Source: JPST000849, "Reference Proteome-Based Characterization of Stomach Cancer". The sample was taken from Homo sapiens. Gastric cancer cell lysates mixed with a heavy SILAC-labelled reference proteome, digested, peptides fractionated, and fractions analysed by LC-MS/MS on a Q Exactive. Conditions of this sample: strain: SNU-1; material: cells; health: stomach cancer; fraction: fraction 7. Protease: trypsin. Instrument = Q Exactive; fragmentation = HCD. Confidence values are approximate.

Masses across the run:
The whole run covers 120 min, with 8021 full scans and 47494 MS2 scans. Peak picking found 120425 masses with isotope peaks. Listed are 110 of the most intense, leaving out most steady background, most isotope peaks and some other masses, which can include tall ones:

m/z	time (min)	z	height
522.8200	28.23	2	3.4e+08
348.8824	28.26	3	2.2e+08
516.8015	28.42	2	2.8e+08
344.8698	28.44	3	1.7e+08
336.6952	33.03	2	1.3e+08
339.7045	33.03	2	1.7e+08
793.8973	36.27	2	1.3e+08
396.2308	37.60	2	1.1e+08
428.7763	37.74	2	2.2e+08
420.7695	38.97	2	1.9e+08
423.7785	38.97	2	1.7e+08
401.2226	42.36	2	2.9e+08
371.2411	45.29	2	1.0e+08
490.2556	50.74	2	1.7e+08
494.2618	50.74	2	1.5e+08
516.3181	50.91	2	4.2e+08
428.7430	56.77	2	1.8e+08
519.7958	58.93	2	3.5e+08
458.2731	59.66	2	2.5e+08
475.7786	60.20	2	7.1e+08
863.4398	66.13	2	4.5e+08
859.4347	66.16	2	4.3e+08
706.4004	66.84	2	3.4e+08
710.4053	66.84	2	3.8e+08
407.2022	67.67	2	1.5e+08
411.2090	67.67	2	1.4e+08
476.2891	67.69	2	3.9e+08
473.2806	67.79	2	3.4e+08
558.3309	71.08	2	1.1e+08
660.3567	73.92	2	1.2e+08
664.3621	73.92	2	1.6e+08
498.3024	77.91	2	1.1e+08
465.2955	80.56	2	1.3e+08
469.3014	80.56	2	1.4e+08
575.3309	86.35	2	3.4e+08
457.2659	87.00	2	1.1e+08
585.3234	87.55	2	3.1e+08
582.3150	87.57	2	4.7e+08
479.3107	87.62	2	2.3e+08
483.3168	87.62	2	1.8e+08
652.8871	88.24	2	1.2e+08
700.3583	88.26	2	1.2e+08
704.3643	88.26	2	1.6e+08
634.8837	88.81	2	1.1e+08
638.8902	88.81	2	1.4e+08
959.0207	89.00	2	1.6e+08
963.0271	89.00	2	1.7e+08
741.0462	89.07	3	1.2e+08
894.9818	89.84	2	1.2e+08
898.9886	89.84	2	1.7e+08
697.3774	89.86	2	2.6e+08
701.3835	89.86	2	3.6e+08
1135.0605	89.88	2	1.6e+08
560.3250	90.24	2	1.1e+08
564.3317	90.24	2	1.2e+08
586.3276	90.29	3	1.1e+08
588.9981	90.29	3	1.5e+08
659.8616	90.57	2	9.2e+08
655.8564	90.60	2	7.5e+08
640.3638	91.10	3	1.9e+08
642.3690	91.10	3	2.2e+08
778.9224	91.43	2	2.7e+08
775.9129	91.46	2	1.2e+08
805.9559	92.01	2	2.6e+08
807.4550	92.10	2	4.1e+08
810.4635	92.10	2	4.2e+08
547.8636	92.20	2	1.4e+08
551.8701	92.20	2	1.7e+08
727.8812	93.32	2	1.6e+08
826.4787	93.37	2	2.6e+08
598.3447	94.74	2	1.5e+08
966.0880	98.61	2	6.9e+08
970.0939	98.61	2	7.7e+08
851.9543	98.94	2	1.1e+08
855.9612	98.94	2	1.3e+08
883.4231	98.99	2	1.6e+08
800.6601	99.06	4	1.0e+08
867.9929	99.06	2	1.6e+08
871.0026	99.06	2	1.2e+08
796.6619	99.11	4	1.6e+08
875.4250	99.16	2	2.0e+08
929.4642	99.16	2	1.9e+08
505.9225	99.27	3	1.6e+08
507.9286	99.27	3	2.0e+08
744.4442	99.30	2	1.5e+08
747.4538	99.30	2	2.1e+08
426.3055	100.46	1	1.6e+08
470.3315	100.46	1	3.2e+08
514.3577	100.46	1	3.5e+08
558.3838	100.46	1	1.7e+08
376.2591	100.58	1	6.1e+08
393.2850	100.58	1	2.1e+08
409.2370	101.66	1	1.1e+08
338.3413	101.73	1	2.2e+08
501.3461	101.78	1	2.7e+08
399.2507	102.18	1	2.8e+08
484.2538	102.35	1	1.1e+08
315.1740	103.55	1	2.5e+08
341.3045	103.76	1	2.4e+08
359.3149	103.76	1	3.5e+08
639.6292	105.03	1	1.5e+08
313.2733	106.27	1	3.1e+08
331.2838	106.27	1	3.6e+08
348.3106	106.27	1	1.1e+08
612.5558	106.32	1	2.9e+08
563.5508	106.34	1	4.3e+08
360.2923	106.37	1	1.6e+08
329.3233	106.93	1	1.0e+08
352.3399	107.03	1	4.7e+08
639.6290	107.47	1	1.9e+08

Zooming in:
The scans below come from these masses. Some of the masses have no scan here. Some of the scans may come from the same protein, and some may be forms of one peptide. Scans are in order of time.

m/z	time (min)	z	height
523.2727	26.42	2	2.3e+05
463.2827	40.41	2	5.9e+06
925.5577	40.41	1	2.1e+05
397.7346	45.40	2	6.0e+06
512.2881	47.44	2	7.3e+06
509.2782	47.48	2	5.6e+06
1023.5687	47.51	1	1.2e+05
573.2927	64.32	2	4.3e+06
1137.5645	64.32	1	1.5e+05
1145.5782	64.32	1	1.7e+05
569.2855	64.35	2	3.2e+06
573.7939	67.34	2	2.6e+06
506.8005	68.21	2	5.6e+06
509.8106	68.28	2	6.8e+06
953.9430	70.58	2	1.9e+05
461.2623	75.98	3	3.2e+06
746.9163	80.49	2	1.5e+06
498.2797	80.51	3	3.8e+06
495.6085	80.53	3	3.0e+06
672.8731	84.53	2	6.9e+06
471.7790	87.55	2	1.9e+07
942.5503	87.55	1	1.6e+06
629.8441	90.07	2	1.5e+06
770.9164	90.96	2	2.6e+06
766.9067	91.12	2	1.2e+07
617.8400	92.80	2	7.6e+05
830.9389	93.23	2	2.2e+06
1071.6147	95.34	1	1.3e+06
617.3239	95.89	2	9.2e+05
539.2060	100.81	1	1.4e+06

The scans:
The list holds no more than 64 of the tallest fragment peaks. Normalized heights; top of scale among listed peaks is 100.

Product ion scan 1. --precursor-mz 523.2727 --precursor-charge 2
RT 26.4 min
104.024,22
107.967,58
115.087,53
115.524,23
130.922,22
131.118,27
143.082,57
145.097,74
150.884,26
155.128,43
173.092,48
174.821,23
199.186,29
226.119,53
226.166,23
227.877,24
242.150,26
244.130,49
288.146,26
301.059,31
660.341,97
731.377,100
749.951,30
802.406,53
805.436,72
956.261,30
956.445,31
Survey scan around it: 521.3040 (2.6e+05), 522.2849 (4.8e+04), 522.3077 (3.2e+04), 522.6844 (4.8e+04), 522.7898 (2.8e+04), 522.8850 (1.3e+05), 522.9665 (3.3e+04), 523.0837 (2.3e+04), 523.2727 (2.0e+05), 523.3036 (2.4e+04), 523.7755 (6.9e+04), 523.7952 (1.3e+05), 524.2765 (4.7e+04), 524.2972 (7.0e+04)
Assigned peaks: 155.128 = y1+, 226.166 = y2+, 660.341 = y6+, 731.377 = y7+, 802.406 = y8+, 143.082 = b2+, 244.130 = b3+, 226.119 = b3-H2O+, 115.087 = a2+, 145.097 = AT-CO internal, 173.092 = AT internal
Best hit: AATAAADFTAK(+8) [secure]
Protein: Serine-threonine kinase receptor-associated protein (STRAP, Q9Y3F4)

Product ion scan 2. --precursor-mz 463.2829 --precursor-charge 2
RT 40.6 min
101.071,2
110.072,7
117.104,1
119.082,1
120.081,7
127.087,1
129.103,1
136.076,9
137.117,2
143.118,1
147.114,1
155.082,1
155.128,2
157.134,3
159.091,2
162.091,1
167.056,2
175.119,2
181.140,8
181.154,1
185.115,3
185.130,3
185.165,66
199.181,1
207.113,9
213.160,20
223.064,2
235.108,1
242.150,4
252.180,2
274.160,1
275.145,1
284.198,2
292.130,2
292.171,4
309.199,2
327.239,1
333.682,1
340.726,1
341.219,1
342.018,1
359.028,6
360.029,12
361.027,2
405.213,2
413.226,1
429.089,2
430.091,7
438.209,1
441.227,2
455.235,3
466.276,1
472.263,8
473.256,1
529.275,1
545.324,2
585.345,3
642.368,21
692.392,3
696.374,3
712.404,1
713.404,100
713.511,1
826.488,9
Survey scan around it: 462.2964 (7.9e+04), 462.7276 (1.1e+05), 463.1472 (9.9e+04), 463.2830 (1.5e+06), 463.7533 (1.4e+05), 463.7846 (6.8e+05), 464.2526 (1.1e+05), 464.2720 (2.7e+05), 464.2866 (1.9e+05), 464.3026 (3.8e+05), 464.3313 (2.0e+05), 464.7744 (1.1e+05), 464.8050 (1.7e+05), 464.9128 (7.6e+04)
Assigned peaks: 181.140 = y1+, 309.199 = y2+, 472.263 = y3+, 585.345 = y4+, 642.368 = y5+, 713.404 = y6+, 826.488 = y7+, 213.160 = b2+, 284.198 = b3+, 341.219 = b4+, 292.171 = y2-NH3+, 455.235 = y3-NH3+, 696.374 = y6-NH3+, 185.165 = a2+, 157.134 = IA-CO internal, 185.130 = IA internal, 242.150 = IAG internal, 292.130 = YQ internal, 405.213 = LYQ internal, 101.071 = imm Q, 136.076 = imm Y
Best hit: VIAGLYQR(+6) [secure]
Protein: DNA-dependent protein kinase catalytic subunit (PRKDC, P78527)

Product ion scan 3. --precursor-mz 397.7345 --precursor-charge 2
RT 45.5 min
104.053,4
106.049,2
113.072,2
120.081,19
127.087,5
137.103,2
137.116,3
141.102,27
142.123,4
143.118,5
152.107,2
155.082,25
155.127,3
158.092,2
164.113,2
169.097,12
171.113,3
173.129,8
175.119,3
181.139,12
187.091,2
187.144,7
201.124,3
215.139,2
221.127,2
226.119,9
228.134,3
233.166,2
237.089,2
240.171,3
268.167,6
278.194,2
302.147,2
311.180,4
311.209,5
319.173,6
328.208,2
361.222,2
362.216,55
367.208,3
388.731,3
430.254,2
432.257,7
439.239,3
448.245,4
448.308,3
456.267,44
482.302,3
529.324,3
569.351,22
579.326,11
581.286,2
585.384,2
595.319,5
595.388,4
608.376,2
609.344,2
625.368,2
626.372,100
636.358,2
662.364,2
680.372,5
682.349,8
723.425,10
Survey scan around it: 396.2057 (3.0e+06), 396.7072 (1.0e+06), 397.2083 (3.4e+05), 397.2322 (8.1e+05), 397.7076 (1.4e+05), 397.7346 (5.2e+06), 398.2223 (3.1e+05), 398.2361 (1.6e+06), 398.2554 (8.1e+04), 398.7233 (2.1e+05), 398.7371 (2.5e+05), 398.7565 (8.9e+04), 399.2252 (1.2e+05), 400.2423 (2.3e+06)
Assigned peaks: 181.139 = y1+, 328.208 = y2+, 456.267 = y4+, 569.351 = y5+, 626.372 = y6+, 723.425 = y7+, 362.216 = y7++, 169.097 = b2+, 226.119 = b3+, 164.113 = y1-NH3+, 311.180 = y2-NH3+, 439.239 = y4-NH3+, 609.344 = y6-NH3+, 141.102 = a2+, 388.731 = precursor-H2O++, 127.087 = PG-CO internal, 143.118 = GL-CO internal, 155.082 = PG internal, 171.113 = GL internal, 228.134 = GLG internal, 268.167 = PGL internal, 120.081 = imm F
Best hit: APGLGAFR(+6) [secure]
Protein: DNA-dependent protein kinase catalytic subunit (PRKDC, P78527)

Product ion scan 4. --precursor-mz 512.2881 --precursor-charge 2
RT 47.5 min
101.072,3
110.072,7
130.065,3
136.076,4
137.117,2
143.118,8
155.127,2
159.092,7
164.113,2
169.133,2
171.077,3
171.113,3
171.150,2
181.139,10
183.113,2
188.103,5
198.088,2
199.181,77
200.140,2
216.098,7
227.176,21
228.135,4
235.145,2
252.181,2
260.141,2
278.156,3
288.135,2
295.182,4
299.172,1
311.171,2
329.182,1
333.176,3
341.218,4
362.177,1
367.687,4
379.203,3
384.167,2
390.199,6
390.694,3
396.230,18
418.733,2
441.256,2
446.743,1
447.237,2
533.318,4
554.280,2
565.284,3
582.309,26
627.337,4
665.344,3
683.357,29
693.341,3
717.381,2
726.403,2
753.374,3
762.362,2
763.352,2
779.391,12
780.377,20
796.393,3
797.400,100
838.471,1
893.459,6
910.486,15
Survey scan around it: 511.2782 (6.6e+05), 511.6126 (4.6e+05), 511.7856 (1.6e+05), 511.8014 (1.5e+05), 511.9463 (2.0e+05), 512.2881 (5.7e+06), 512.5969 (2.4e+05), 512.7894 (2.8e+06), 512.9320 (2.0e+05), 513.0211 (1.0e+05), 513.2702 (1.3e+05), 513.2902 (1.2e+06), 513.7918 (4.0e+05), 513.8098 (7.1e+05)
Assigned peaks: 181.139 = y1+, 295.182 = y2+, 396.230 = y3+, 582.309 = y4+, 683.357 = y5+, 797.400 = y6+, 910.486 = y7+, 227.176 = b2+, 341.218 = b3+, 164.113 = y1-NH3+, 278.156 = y2-NH3+, 379.203 = y3-NH3+, 565.284 = y4-NH3+, 665.344 = y5-H2O+, 333.176 = y5-H2O++, 779.391 = y6-H2O+, 780.377 = y6-NH3+, 390.199 = y6-H2O++, 390.694 = y6-NH3++, 893.459 = y7-NH3+, 446.743 = y7-H2O++, 447.237 = y7-NH3++, 199.181 = a2+, 188.103 = NT-CO internal, 198.088 = NT-H2O internal, 200.140 = LN-CO internal, 216.098 = NT internal, 228.135 = LN internal, 260.141 = TW-CO internal, 288.135 = TW internal, 311.171 = LNT-H2O internal, 329.182 = LNT internal, 159.092 = imm W
Best hit: LLNTWTNR(+6) [secure]
Protein: DNA-dependent protein kinase catalytic subunit (PRKDC, P78527)

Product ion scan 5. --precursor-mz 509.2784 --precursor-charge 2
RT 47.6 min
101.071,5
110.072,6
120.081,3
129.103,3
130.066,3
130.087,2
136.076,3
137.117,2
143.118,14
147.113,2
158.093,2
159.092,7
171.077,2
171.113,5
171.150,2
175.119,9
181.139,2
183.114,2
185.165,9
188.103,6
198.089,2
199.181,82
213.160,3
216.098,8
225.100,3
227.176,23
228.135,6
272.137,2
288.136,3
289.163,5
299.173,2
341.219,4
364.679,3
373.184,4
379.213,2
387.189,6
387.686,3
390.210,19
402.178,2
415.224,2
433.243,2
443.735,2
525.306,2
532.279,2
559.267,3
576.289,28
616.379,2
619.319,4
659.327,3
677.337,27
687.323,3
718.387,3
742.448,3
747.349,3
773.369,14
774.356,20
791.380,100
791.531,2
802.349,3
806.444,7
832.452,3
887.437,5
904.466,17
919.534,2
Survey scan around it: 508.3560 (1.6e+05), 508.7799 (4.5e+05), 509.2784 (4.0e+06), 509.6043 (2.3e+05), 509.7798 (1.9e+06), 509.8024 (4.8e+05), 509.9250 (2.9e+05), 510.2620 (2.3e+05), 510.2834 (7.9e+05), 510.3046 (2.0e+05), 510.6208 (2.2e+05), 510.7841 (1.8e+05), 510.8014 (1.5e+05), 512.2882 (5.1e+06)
Relative to scan 4, this peptide measures about 6.02 Da lighter. Recurring here: scan 4's b2+ and b3+. Shifted by that mass: scan 4's y1+ to 175.119, y2+ to 289.163, y3+ to 390.210, y4+ to 576.289, y5+ to 677.337.
Assigned peaks: 175.119 = y1+, 289.163 = y2+, 390.210 = y3+, 576.289 = y4+, 677.337 = y5+, 791.380 = y6+, 904.466 = y7+, 227.176 = b2+, 341.219 = b3+, 158.093 = y1-NH3+, 272.137 = y2-NH3+, 373.184 = y3-NH3+, 559.267 = y4-NH3+, 659.327 = y5-H2O+, 773.369 = y6-H2O+, 774.356 = y6-NH3+, 387.189 = y6-H2O++, 887.437 = y7-NH3+, 443.735 = y7-H2O++, 199.181 = a2+, 188.103 = NT-CO internal, 198.089 = NT-H2O internal, 216.098 = NT internal, 228.135 = LN internal, 288.136 = TW internal, 402.178 = NTW internal, 159.092 = imm W
Best hit: LLNTWTNR [secure]
Protein: DNA-dependent protein kinase catalytic subunit (PRKDC, P78527)

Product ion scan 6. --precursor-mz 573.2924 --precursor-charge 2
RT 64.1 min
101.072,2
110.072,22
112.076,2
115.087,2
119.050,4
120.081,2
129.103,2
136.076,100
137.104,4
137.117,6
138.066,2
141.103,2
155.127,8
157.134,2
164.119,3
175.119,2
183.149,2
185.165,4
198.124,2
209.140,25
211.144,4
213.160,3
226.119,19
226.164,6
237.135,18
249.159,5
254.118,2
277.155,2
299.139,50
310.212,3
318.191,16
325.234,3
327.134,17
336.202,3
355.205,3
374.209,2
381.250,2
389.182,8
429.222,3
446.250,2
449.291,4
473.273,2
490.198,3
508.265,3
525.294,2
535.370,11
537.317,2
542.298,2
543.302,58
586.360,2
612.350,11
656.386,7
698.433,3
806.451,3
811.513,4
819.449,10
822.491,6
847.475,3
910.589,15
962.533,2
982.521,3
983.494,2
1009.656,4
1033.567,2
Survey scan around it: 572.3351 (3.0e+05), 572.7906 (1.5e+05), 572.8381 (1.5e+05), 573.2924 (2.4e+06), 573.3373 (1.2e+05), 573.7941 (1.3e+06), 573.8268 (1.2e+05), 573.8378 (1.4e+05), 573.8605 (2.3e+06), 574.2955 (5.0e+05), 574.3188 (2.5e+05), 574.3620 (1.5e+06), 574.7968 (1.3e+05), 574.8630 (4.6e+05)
Assigned peaks: 155.127 = y1+, 318.191 = y2+, 446.250 = y3+, 543.302 = y4+, 656.386 = y5+, 819.449 = y6+, 982.521 = y7+, 327.134 = b2+, 490.198 = b3+, 137.117 = y1-H2O+, 429.222 = y3-NH3+, 525.294 = y4-H2O+, 299.139 = a2+, 183.149 = IP-CO internal, 198.124 = PQ-CO internal, 211.144 = IP internal, 226.119 = PQ internal, 249.159 = YI-CO internal, 277.155 = YI internal, 374.209 = YIP internal, 389.182 = PQY internal, 101.072 = imm Q, 136.076 = imm Y
Best hit: YYYIPQYK(+8) [secure]
Protein: NADH dehydrogenase [ubiquinone] 1 alpha subcomplex assembly factor 2 (NDUFAF2, Q8N183)

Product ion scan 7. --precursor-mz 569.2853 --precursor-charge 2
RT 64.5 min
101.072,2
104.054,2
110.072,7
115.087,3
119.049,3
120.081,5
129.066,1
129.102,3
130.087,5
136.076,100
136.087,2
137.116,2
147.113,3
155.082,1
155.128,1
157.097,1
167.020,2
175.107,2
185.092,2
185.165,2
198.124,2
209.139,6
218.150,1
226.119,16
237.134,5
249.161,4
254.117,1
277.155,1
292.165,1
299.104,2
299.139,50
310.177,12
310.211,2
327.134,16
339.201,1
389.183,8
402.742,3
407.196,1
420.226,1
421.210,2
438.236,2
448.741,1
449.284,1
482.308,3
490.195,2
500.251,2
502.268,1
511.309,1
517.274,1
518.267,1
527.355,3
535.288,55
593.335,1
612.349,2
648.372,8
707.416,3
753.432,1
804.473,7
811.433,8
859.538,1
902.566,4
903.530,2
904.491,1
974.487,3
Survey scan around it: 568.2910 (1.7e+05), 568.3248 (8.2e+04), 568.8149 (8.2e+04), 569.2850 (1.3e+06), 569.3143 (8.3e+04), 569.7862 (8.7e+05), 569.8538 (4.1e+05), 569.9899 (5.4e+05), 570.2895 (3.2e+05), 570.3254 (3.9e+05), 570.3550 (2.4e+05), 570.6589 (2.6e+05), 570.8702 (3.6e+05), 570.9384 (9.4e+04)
Relative to scan 6, the neutral mass is about 8.01 Da lighter. Shared peaks include that scan's b2+ and b3+. Shifted by that mass: scan 6's y1+ to 147.113, y2+ to 310.177, y3+ to 438.236, y4+ to 535.288, y5+ to 648.372.
Assigned peaks: 147.113 = y1+, 310.177 = y2+, 438.236 = y3+, 535.288 = y4+, 648.372 = y5+, 811.433 = y6+, 327.134 = b2+, 490.195 = b3+, 129.102 = y1-H2O+, 130.087 = y1-NH3+, 292.165 = y2-H2O+, 420.226 = y3-H2O+, 421.210 = y3-NH3+, 517.274 = y4-H2O+, 518.267 = y4-NH3+, 299.139 = a2+, 198.124 = PQ-CO internal, 226.119 = PQ internal, 249.161 = YI-CO internal, 277.155 = YI internal, 339.201 = IPQ internal, 389.183 = PQY internal, 502.268 = YIPQ internal, 101.072 = imm Q, 136.076 = imm Y
Best hit: YYYIPQYK [secure]
Protein: NADH dehydrogenase [ubiquinone] 1 alpha subcomplex assembly factor 2 (NDUFAF2, Q8N183)

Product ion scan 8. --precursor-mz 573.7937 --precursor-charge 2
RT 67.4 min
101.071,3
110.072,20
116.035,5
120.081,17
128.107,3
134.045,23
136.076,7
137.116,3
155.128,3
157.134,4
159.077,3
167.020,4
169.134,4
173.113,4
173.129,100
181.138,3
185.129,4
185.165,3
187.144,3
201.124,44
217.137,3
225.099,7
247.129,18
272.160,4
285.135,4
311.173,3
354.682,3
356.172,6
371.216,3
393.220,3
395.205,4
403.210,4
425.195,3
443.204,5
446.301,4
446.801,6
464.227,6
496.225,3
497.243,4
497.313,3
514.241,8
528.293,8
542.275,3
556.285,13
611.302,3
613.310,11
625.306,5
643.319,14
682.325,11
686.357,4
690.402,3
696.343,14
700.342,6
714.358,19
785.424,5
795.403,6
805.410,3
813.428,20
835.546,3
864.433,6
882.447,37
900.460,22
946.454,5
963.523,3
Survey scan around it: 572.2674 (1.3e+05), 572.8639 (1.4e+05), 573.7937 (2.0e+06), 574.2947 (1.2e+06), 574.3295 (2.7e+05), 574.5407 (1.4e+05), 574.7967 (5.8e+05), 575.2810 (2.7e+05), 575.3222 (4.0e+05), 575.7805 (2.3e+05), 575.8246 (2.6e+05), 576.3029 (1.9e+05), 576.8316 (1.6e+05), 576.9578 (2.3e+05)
Assigned peaks: 134.045 = y1+, 247.129 = y2+, 201.124 = b2+, 272.160 = b3+, 556.285 = b5+, 643.319 = b6+, 714.358 = b7+, 813.428 = b8+, 900.460 = b9+, 116.035 = y1-H2O+, 625.306 = b6-H2O+, 696.343 = b7-H2O+, 882.447 = b9-H2O+, 173.129 = a2+, 528.293 = a5+, 157.134 = IA-CO internal, 159.077 = SA internal, 185.129 = IA internal, 225.099 = HS internal, 285.135 = FH internal, 356.172 = AFH internal, 395.205 = HSAV internal, 443.204 = AFHS internal, 110.072 = imm H, 120.081 = imm F
Best hit: SIAFHSAVSLD [secure]
Protein: Serine-threonine kinase receptor-associated protein (STRAP, Q9Y3F4)

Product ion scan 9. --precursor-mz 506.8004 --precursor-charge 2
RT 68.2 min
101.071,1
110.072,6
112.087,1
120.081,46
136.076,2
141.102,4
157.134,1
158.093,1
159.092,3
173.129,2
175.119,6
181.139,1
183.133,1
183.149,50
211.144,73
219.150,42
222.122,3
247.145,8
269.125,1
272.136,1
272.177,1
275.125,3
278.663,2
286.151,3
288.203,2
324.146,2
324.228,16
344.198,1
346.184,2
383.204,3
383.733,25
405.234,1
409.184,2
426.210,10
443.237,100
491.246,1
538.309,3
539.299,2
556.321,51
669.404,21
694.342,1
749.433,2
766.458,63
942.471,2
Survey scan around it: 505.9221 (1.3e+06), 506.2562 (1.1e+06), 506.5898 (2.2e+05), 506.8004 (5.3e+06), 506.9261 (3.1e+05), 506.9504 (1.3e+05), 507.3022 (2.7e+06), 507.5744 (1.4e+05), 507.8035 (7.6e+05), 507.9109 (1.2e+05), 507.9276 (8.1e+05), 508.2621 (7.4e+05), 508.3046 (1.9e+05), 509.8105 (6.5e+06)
Assigned peaks: 175.119 = y1+, 346.184 = y3+, 443.237 = y4+, 222.122 = y4++, 556.321 = y5+, 278.663 = y5++, 669.404 = y6+, 766.458 = y7+, 383.733 = y7++, 247.145 = b2+, 344.198 = b3+, 158.093 = y1-NH3+, 272.136 = y2-NH3+, 426.210 = y4-NH3+, 539.299 = y5-NH3+, 749.433 = y7-NH3+, 219.150 = a2+, 183.149 = PL-CO internal, 211.144 = PL internal, 269.125 = PGN internal, 324.228 = PLL internal, 112.087 = imm R-NH3, 120.081 = imm F
Best hit: FVPLLPGNR [secure]
Protein: DNA-dependent protein kinase catalytic subunit (PRKDC, P78527)

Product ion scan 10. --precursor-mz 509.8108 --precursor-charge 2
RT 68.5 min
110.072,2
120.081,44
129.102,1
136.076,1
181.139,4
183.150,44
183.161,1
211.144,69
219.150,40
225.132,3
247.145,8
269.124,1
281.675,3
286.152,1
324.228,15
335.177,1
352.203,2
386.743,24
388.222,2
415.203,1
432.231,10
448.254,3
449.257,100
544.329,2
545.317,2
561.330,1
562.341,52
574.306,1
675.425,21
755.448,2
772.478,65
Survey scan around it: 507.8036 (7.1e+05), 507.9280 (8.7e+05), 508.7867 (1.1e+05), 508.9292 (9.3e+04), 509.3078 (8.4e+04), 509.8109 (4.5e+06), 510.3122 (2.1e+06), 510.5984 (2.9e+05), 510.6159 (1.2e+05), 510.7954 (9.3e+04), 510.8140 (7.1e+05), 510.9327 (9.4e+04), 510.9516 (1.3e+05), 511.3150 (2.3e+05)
Compared with scan 9, the neutral mass is about 6.02 Da heavier. Shared peaks include that scan's b2+. Shifted by that mass, divided by the ion's charge: scan 9's y1+ to 181.139, y3+ to 352.203, y4+ to 449.257, y4++ to 225.132, y5+ to 562.341.
Assigned peaks: 181.139 = y1+, 352.203 = y3+, 449.257 = y4+, 225.132 = y4++, 562.341 = y5+, 281.675 = y5++, 675.425 = y6+, 772.478 = y7+, 386.743 = y7++, 247.145 = b2+, 335.177 = y3-NH3+, 432.231 = y4-NH3+, 545.317 = y5-NH3+, 755.448 = y7-NH3+, 219.150 = a2+, 183.150 = PL-CO internal, 211.144 = PL internal, 269.124 = PGN internal, 324.228 = PLL internal, 120.081 = imm F
Best hit: FVPLLPGNR(+6) [secure]
Protein: DNA-dependent protein kinase catalytic subunit (PRKDC, P78527)

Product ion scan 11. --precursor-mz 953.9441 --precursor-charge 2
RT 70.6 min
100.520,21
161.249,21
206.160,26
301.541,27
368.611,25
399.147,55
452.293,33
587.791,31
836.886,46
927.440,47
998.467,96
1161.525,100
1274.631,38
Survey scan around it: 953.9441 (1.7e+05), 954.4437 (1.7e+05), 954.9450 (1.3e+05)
Assigned peaks: 452.293 = y4+, 927.440 = y9+, 998.467 = y10+, 1161.525 = y11+, 1274.631 = y12+, 836.886 = y16++, 399.147 = PDGE internal
Best hit: FSPDGELYASGSEDGTLR(+6) [probable]
Protein: Serine-threonine kinase receptor-associated protein (STRAP, Q9Y3F4)

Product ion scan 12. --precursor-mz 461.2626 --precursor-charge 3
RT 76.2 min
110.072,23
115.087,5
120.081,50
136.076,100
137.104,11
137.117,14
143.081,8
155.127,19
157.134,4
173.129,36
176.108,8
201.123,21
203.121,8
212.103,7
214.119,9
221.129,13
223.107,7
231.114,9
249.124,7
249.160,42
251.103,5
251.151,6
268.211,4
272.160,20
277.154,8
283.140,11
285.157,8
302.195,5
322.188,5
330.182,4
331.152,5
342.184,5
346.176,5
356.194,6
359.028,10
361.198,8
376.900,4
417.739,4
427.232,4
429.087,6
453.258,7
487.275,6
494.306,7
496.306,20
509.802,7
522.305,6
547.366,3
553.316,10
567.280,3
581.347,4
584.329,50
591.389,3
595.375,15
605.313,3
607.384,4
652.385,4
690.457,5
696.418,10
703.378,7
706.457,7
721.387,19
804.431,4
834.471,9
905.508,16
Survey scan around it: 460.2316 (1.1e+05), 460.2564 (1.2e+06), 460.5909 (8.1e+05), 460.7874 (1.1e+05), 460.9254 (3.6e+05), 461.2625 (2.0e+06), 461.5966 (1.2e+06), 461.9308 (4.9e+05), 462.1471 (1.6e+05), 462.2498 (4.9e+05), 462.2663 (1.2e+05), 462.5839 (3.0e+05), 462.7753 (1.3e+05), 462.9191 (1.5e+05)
Assigned peaks: 155.127 = y1+, 302.195 = y2+, 487.275 = y4+, 584.329 = y5+, 721.387 = y6+, 361.198 = y6++, 834.471 = y7+, 417.739 = y7++, 905.508 = y8+, 453.258 = y8++, 509.802 = y9++, 553.316 = y10++, 277.154 = b2+, 137.117 = y1-H2O+, 346.176 = b3-H2O+, 249.160 = a2+, 173.129 = SL-CO internal, 201.123 = SL internal, 212.103 = PN internal, 223.107 = YS-CO internal, 251.103 = YS internal, 251.151 = LH internal, 272.160 = SLA internal, 283.140 = PNA internal, 322.188 = ALH internal, 110.072 = imm H, 120.081 = imm F, 136.076 = imm Y
Best hit: LYSLALHPNAFK(+8) [secure]
Protein: DNA-dependent protein kinase catalytic subunit (PRKDC, P78527)

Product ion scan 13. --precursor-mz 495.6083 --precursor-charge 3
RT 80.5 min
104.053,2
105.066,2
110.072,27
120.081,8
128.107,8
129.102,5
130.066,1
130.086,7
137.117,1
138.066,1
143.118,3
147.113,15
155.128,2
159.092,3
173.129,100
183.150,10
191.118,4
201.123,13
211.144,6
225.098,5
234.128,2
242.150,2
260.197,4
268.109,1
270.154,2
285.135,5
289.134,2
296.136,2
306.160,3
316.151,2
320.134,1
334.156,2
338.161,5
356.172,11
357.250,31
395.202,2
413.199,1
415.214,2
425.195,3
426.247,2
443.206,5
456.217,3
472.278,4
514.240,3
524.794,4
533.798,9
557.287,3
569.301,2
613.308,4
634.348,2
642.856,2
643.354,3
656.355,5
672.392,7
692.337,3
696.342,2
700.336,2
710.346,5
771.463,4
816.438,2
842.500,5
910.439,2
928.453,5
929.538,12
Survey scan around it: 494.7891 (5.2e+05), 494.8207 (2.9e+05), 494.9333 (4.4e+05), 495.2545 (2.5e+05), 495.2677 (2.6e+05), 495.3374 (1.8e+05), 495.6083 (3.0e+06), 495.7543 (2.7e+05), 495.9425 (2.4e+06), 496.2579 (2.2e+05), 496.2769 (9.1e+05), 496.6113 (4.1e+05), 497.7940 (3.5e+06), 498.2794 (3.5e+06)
Assigned peaks: 147.113 = y1+, 260.197 = y2+, 357.250 = y3+, 472.278 = y4+, 672.392 = y6+, 771.463 = y7+, 842.500 = y8+, 929.538 = y9+, 533.798 = y10++, 642.856 = y12++, 201.123 = b2+, 129.102 = y1-H2O+, 130.086 = y1-NH3+, 524.794 = y10-H2O++, 696.342 = b7-H2O+, 173.129 = a2+, 183.150 = PI-CO internal, 211.144 = PI internal, 225.098 = HS internal, 285.135 = FH internal, 296.136 = HSA internal, 316.151 = SLD internal, 356.172 = AFH internal, 395.202 = HSAV internal, 443.206 = AFHS internal, 110.072 = imm H, 120.081 = imm F, 643.354 = y12++ 13C
Best hit: SIAFHSAVSLDPIK [secure]
Protein: Serine-threonine kinase receptor-associated protein (STRAP, Q9Y3F4)

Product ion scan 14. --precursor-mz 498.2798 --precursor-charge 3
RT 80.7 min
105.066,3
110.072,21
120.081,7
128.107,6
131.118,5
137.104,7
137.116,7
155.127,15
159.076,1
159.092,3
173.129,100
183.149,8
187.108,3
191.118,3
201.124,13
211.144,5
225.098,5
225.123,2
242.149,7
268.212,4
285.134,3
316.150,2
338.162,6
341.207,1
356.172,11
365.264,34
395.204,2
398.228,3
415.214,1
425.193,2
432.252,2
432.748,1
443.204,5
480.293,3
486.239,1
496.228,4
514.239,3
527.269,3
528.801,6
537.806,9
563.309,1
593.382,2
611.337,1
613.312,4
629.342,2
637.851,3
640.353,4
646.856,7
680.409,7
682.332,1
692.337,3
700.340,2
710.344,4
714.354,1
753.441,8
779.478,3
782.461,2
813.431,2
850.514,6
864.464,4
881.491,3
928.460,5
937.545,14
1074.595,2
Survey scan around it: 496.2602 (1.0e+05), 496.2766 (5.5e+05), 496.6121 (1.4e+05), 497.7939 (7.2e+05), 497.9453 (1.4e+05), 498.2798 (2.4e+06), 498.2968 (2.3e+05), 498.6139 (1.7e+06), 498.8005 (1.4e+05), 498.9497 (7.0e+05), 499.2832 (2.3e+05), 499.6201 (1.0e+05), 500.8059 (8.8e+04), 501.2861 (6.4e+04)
Compared with scan 13, the neutral mass is about 8.01 Da heavier. Recurring here: scan 13's b2+. Moved by the same mass: scan 13's y1+ to 155.127, y2+ to 268.212, y3+ to 365.264, y4+ to 480.293, y6+ to 680.409.
Assigned peaks: 155.127 = y1+, 268.212 = y2+, 365.264 = y3+, 480.293 = y4+, 593.382 = y5+, 680.409 = y6+, 779.478 = y7+, 850.514 = y8+, 937.545 = y9+, 1074.595 = y10+, 537.806 = y10++, 611.337 = y11++, 646.856 = y12++, 201.124 = b2+, 714.354 = b7+, 813.431 = b8+, 613.312 = b12++, 137.116 = y1-H2O+, 528.801 = y10-H2O++, 637.851 = y12-H2O++, 173.129 = a2+, 159.076 = SA internal, 183.149 = PI-CO internal, 187.108 = VS internal, 211.144 = PI internal, 225.098 = HS internal, 285.134 = FH internal, 316.150 = SLD internal, 356.172 = AFH internal, 395.204 = HSAV internal, 443.204 = AFHS internal, 110.072 = imm H, 120.081 = imm F
Best hit: SIAFHSAVSLDPIK(+8) [secure]
Protein: Serine-threonine kinase receptor-associated protein (STRAP, Q9Y3F4)

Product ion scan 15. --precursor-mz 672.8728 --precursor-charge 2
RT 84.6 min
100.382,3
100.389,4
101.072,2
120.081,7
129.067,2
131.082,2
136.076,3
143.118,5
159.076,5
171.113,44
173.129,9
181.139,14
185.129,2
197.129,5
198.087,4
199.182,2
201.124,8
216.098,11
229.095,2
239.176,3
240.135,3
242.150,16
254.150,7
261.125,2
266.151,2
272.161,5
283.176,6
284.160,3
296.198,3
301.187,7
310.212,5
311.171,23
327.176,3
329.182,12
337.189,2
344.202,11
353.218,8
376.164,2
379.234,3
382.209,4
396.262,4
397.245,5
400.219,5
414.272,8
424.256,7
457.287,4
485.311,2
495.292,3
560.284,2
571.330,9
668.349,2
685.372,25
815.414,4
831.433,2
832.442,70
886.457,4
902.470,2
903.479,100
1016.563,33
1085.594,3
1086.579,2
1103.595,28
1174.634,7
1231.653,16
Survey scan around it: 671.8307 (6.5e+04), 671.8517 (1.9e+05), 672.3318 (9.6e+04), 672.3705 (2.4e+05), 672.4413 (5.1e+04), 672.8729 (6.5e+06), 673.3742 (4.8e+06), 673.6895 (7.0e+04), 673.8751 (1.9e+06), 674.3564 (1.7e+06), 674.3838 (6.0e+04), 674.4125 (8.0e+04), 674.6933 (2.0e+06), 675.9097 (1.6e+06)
Assigned peaks: 181.139 = y1+, 344.202 = y2+, 457.287 = y3+, 571.330 = y4+, 685.372 = y5+, 832.442 = y6+, 903.479 = y7+, 1016.563 = y8+, 1103.595 = y9+, 1174.634 = y10+, 1231.653 = y11+, 171.113 = b2+, 242.150 = b3+, 329.182 = b4+, 327.176 = y2-NH3+, 668.349 = y5-NH3+, 815.414 = y6-NH3+, 886.457 = y7-NH3+, 1085.594 = y9-H2O+, 311.171 = b4-H2O+, 424.256 = b5-H2O+, 495.292 = b6-H2O+, 143.118 = a2+, 301.187 = a4+, 101.072 = GA-CO internal, 129.067 = GA internal, 131.082 = AS-CO internal, 159.076 = AS internal, 173.129 = SL-CO internal, 185.129 = LA internal, 198.087 = GAS-H2O internal, 201.124 = SL internal, 216.098 = GAS internal, 229.095 = NN internal, 254.150 = ASL-H2O internal, 272.161 = ASL internal, 376.164 = FNN internal, 120.081 = imm F, 136.076 = imm Y
Best hit: LGASLAFNNIYR(+6) [secure]
Protein: DNA-dependent protein kinase catalytic subunit (PRKDC, P78527)

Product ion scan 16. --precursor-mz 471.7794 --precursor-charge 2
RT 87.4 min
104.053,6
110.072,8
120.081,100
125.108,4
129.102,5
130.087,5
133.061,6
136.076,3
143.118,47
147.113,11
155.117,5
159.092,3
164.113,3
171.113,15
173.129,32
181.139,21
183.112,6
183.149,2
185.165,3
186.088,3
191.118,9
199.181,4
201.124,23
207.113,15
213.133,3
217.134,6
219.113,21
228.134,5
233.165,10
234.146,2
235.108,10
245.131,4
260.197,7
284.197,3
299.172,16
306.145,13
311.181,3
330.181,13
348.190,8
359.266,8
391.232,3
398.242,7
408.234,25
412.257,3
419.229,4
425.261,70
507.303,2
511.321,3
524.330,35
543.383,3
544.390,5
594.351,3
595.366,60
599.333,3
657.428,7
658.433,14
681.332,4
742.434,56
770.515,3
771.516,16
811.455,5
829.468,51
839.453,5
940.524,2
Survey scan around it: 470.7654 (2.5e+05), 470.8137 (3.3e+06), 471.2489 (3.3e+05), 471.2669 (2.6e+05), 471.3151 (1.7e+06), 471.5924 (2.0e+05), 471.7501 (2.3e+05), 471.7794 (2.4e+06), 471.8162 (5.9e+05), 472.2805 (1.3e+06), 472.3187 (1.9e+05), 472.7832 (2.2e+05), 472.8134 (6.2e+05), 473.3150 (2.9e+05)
Assigned peaks: 181.139 = y1+, 425.261 = y3+, 524.330 = y4+, 595.366 = y5+, 742.434 = y6+, 829.468 = y7+, 201.124 = b2+, 348.190 = b3+, 419.229 = b4+, 164.113 = y1-NH3+, 311.181 = y2-NH3+, 408.234 = y3-NH3+, 507.303 = y4-NH3+, 811.455 = y7-H2O+, 183.112 = b2-H2O+, 330.181 = b3-H2O+, 173.129 = a2+, 391.232 = a4+, 143.118 = AV-CO internal, 171.113 = AV internal, 191.118 = FA-CO internal, 207.113 = SF-CO internal, 217.134 = PF-CO internal, 219.113 = FA internal, 235.108 = SF internal, 245.131 = PF internal, 306.145 = SFA internal, 120.081 = imm F
Best hit: LSFAVPFR(+6) [secure]
Protein: DNA-dependent protein kinase catalytic subunit (PRKDC, P78527)

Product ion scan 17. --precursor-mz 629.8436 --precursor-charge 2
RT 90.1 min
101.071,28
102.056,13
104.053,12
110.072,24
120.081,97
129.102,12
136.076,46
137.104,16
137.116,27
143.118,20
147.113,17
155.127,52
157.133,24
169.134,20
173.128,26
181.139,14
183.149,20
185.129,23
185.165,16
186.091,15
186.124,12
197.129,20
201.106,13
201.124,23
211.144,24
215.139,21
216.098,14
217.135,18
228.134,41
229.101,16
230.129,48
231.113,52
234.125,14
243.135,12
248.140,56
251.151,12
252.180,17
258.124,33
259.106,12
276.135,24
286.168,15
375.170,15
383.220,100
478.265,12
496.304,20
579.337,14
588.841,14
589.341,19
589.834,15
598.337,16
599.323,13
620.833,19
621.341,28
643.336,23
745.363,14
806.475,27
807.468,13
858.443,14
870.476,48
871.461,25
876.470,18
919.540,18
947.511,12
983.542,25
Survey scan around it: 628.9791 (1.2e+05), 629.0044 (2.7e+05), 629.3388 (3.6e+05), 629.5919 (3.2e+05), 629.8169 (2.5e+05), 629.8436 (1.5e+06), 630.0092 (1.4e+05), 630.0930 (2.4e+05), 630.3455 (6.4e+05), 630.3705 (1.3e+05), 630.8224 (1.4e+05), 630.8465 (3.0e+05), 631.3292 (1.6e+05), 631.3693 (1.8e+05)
Assigned peaks: 155.127 = y1+, 286.168 = y2+, 383.220 = y3+, 496.304 = y4+, 643.336 = y5+, 870.476 = y7+, 983.542 = y8+, 276.135 = b2+, 876.470 = b7+, 137.116 = y1-H2O+, 806.475 = y7-CH4SO+, 258.124 = b2-H2O+, 259.106 = b2-NH3+, 598.337 = b5-H2O+, 599.323 = b5-NH3+, 745.363 = b6-H2O+, 101.071 = a1+, 248.140 = a2+, 620.833 = precursor-H2O++, 183.149 = LP-CO internal, 201.106 = PM-CO internal, 211.144 = LP internal, 228.134 = IN internal, 229.101 = PM internal, 375.170 = NLM(ox) internal, 104.053 = imm M, 120.081 = imm F
Best hit: QFINLM(ox)LPMK(+8) [secure]
Protein: DNA-dependent protein kinase catalytic subunit (PRKDC, P78527)

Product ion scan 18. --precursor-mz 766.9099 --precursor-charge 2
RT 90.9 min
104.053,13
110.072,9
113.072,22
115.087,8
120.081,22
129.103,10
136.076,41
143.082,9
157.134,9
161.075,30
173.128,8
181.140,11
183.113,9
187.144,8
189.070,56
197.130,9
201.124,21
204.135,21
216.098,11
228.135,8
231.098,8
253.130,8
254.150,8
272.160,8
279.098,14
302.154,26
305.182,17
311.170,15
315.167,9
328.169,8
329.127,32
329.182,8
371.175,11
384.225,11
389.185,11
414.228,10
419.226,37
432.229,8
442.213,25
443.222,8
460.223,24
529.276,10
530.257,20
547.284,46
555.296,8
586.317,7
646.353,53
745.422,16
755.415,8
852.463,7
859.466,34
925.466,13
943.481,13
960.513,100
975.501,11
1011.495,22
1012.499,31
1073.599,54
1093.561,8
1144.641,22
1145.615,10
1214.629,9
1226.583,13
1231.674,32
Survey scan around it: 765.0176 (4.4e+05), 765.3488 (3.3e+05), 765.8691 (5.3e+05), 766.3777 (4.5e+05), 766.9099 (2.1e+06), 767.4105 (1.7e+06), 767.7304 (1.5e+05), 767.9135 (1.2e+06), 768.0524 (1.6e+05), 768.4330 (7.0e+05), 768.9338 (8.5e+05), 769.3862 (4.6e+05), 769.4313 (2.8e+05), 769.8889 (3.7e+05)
Assigned peaks: 204.135 = y2+, 305.182 = y3+, 419.226 = y4+, 547.284 = y5+, 646.353 = y6+, 745.422 = y7+, 859.466 = y8+, 960.513 = y9+, 1073.599 = y10+, 1144.641 = y11+, 1231.674 = y12+, 189.070 = b2+, 302.154 = b3+, 389.185 = b4+, 460.223 = b5+, 129.103 = y1-H2O+, 529.276 = y5-H2O+, 530.257 = y5-NH3+, 943.481 = y9-NH3+, 1214.629 = y12-NH3+, 371.175 = b4-H2O+, 442.213 = b5-H2O+, 555.296 = b6-H2O+, 161.075 = a2+, 432.229 = a5+, 173.128 = LS-CO internal, 183.113 = LS-H2O internal, 201.124 = LS internal, 216.098 = TN internal, 228.135 = VQ internal, 254.150 = LSA-H2O internal, 272.160 = LSA internal, 311.170 = ITN-H2O internal, 315.167 = TNV internal, 329.182 = ITN internal, 104.053 = imm M
Best hit: GMLSAITNVVQNTGK [secure]
Protein: Protein NOXP20 (FAM114A1, Q8IWE2)

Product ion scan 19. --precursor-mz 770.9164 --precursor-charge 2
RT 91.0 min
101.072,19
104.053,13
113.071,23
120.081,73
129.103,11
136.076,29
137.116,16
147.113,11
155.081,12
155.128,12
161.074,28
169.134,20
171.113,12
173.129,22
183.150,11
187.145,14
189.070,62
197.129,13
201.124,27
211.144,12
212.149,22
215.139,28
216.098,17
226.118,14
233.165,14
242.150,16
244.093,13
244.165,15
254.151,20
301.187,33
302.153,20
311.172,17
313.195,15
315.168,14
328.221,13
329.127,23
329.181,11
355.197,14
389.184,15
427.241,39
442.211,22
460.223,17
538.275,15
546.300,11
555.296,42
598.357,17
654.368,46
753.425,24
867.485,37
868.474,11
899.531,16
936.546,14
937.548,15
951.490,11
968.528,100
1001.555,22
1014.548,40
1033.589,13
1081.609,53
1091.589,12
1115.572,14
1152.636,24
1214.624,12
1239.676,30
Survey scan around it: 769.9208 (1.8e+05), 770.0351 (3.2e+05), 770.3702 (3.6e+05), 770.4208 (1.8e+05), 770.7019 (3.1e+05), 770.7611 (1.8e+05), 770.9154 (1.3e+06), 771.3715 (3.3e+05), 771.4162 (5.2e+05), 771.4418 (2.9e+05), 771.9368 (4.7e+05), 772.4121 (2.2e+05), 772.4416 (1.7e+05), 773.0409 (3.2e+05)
Compared with scan 18, the neutral mass is about 8.01 Da heavier. Recurring here: that scan's b2+, b3+, b4+ and b5+. Shifted by that mass: scan 18's y2+ to 212.149, y3+ to 313.195, y4+ to 427.241, y5+ to 555.296, y6+ to 654.368.
Assigned peaks: 155.128 = y1+, 212.149 = y2+, 313.195 = y3+, 427.241 = y4+, 555.296 = y5+, 654.368 = y6+, 753.425 = y7+, 867.485 = y8+, 968.528 = y9+, 1081.609 = y10+, 1152.636 = y11+, 1239.676 = y12+, 189.070 = b2+, 302.153 = b3+, 389.184 = b4+, 460.223 = b5+, 137.116 = y1-H2O+, 538.275 = y5-NH3+, 951.490 = y9-NH3+, 442.211 = b5-H2O+, 161.074 = a2+, 173.129 = LS-CO internal, 187.145 = IT-CO internal, 197.129 = IT-H2O internal, 201.124 = LS internal, 215.139 = IT internal, 216.098 = TN internal, 311.172 = ITN-H2O internal, 315.168 = TNV internal, 329.181 = ITN internal, 101.072 = imm Q, 104.053 = imm M
Best hit: GMLSAITNVVQNTGK(+8) [secure]
Protein: Protein NOXP20 (FAM114A1, Q8IWE2)

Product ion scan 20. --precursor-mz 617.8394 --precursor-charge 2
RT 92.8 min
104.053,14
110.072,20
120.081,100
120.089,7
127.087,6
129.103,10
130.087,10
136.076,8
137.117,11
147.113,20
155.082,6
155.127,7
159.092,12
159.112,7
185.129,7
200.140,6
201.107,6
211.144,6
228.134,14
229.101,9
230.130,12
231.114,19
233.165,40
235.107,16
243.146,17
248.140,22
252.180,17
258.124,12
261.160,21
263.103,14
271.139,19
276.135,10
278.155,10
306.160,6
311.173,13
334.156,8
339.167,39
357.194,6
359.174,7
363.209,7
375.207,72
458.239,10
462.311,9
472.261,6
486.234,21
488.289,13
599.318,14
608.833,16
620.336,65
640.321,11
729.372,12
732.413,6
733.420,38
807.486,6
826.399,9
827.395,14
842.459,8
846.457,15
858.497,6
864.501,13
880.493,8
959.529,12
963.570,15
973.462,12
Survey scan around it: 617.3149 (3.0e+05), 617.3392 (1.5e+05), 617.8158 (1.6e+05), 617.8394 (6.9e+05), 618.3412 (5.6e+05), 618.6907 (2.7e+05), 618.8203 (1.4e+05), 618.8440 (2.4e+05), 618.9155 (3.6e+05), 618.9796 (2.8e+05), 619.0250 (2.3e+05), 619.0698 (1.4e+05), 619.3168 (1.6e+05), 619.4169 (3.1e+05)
Against scan 17, this peptide measures about 24.01 Da lighter. Recurring here: that scan's b2+. Shifted by that mass: scan 17's y7+ to 846.457, y8+ to 959.529.
Assigned peaks: 147.113 = y1+, 278.155 = y2+, 375.207 = y3+, 488.289 = y4+, 732.413 = y6+, 846.457 = y7+, 959.529 = y8+, 276.135 = b2+, 129.103 = y1-H2O+, 130.087 = y1-NH3+, 357.194 = y3-H2O+, 258.124 = b2-H2O+, 486.234 = b4-NH3+, 599.318 = b5-NH3+, 729.372 = b6-H2O+, 842.459 = b7-H2O+, 248.140 = a2+, 608.833 = precursor-H2O++, 359.174 = NLM internal, 472.261 = INLM internal, 104.053 = imm M, 120.081 = imm F
Best hit: QFINLMLPMK [secure]
Protein: DNA-dependent protein kinase catalytic subunit (PRKDC, P78527)

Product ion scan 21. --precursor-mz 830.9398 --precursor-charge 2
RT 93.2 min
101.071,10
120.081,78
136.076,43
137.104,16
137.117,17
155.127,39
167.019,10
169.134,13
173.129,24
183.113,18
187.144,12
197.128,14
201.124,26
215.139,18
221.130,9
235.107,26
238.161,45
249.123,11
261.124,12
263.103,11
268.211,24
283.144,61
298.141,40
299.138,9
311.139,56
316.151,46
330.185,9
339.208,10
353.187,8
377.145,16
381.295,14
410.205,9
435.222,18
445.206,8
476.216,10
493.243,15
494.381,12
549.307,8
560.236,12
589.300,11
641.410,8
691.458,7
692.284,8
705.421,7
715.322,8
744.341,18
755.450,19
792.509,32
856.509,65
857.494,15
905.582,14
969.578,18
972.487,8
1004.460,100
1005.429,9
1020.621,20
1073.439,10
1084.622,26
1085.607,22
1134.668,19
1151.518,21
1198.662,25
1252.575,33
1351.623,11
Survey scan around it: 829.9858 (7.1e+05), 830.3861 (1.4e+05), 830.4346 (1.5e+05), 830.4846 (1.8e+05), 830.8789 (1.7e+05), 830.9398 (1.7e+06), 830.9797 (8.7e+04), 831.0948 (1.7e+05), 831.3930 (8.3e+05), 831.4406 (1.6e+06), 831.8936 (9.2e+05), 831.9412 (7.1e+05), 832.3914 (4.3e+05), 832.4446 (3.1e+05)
Assigned peaks: 155.127 = y1+, 268.211 = y2+, 381.295 = y3+, 494.381 = y4+, 641.410 = y5+, 755.450 = y6+, 856.509 = y7+, 969.578 = y8+, 1084.622 = y9+, 1198.662 = y10+, 201.124 = b2+, 316.151 = b3+, 692.284 = b6+, 137.117 = y1-H2O+, 691.458 = y6-CH4SO+, 792.509 = y7-CH4SO+, 1020.621 = y9-CH4SO+, 1134.668 = y10-CH4SO+, 183.113 = b2-H2O+, 298.141 = b3-H2O+, 445.206 = b4-H2O+, 560.236 = b5-NH3+, 173.129 = a2+, 377.145 = DFN internal, 476.216 = ITNM(ox) internal, 120.081 = imm F
Best hit: LSDFNDITNM(ox)LLLK(+8) [secure]
Protein: DNA-dependent protein kinase catalytic subunit (PRKDC, P78527)

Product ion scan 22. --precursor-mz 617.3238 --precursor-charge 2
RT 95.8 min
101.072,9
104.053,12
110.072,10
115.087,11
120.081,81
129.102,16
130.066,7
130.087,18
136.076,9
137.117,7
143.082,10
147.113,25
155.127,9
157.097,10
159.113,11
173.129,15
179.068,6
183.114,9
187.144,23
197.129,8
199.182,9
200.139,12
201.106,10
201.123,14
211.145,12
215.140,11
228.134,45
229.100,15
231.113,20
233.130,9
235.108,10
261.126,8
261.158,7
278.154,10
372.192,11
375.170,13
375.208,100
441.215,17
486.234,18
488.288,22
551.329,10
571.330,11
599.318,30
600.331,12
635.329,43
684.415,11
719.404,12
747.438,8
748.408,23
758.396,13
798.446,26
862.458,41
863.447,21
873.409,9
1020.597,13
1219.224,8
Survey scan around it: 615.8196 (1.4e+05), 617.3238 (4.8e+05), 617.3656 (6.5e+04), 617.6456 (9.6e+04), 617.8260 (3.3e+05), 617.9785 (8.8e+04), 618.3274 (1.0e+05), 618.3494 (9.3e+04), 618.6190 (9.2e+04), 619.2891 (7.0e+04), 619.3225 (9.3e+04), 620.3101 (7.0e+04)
Against scan 20, this peptide measures about 1.03 Da lighter. Shared peaks include scan 20's y1+, y2+, y3+ and y4+.
Assigned peaks: 147.113 = y1+, 278.154 = y2+, 375.208 = y3+, 488.288 = y4+, 635.329 = y5+, 748.408 = y6+, 862.458 = y7+, 372.192 = b3+, 486.234 = b4+, 599.318 = b5+, 129.102 = y1-H2O+, 130.087 = y1-NH3+, 261.126 = y2-NH3+, 571.330 = y5-CH4SO+, 684.415 = y6-CH4SO+, 231.113 = a2+, 200.139 = IN-CO internal, 201.106 = PM-CO internal, 211.145 = LP internal, 228.134 = IN internal, 229.100 = PM internal, 261.158 = FI internal, 375.170 = NLM(ox) internal, 101.072 = imm Q, 104.053 = imm M, 120.081 = imm F
Best hit: (pyro)-QFINLM(ox)LPMK [secure]
Protein: DNA-dependent protein kinase catalytic subunit (PRKDC, P78527)

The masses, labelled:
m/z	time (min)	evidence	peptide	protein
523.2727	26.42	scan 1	AATAAADFTAK(+8)	STRAP
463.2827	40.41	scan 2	VIAGLYQR(+6)	PRKDC
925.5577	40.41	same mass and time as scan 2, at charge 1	VIAGLYQR(+6)	PRKDC
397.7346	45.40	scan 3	APGLGAFR(+6)	PRKDC
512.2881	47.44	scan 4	LLNTWTNR(+6)	PRKDC
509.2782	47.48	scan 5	LLNTWTNR	PRKDC
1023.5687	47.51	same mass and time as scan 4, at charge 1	LLNTWTNR(+6)	PRKDC
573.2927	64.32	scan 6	YYYIPQYK(+8)	NDUFAF2
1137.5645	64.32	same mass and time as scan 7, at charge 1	YYYIPQYK	NDUFAF2
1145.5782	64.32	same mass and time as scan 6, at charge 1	YYYIPQYK(+8)	NDUFAF2
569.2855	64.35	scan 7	YYYIPQYK	NDUFAF2
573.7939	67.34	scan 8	SIAFHSAVSLD	STRAP
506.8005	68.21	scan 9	FVPLLPGNR	PRKDC
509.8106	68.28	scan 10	FVPLLPGNR(+6)	PRKDC
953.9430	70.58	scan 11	FSPDGELYASGSEDGTLR(+6)	STRAP
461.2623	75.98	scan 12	LYSLALHPNAFK(+8)	PRKDC
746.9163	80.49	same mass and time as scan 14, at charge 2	SIAFHSAVSLDPIK(+8)	STRAP
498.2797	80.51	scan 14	SIAFHSAVSLDPIK(+8)	STRAP
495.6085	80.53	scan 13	SIAFHSAVSLDPIK	STRAP
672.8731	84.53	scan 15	LGASLAFNNIYR(+6)	PRKDC
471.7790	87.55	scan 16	LSFAVPFR(+6)	PRKDC
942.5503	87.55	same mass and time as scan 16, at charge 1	LSFAVPFR(+6)	PRKDC
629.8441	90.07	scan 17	QFINLM(ox)LPMK(+8)	PRKDC
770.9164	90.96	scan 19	GMLSAITNVVQNTGK(+8)	FAM114A1
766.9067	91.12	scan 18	GMLSAITNVVQNTGK	FAM114A1
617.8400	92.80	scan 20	QFINLMLPMK	PRKDC
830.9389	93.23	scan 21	LSDFNDITNM(ox)LLLK(+8)	PRKDC
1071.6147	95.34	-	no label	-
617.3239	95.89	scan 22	(pyro)-QFINLM(ox)LPMK	PRKDC
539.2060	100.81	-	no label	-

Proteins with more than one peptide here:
- Scans 1, 8, 11, 13 and 14: 4 peptides of Serine-threonine kinase receptor-associated protein (STRAP, Q9Y3F4). These scans cover residues 74-84, 205-218 and 273-290 of its 350 residues.
- Scans 2, 3, 4, 5, 9, 10, 12, 15, 16, 17, 20, 21 and 22: 9 peptides of DNA-dependent protein kinase catalytic subunit (PRKDC, P78527). These scans cover residues 892-899, 1063-1074, 1076-1087, 1194-1202, 3160-3167, 3373-3380, 3622-3629, 3656-3669 and 3966-3975 of its 4128 residues.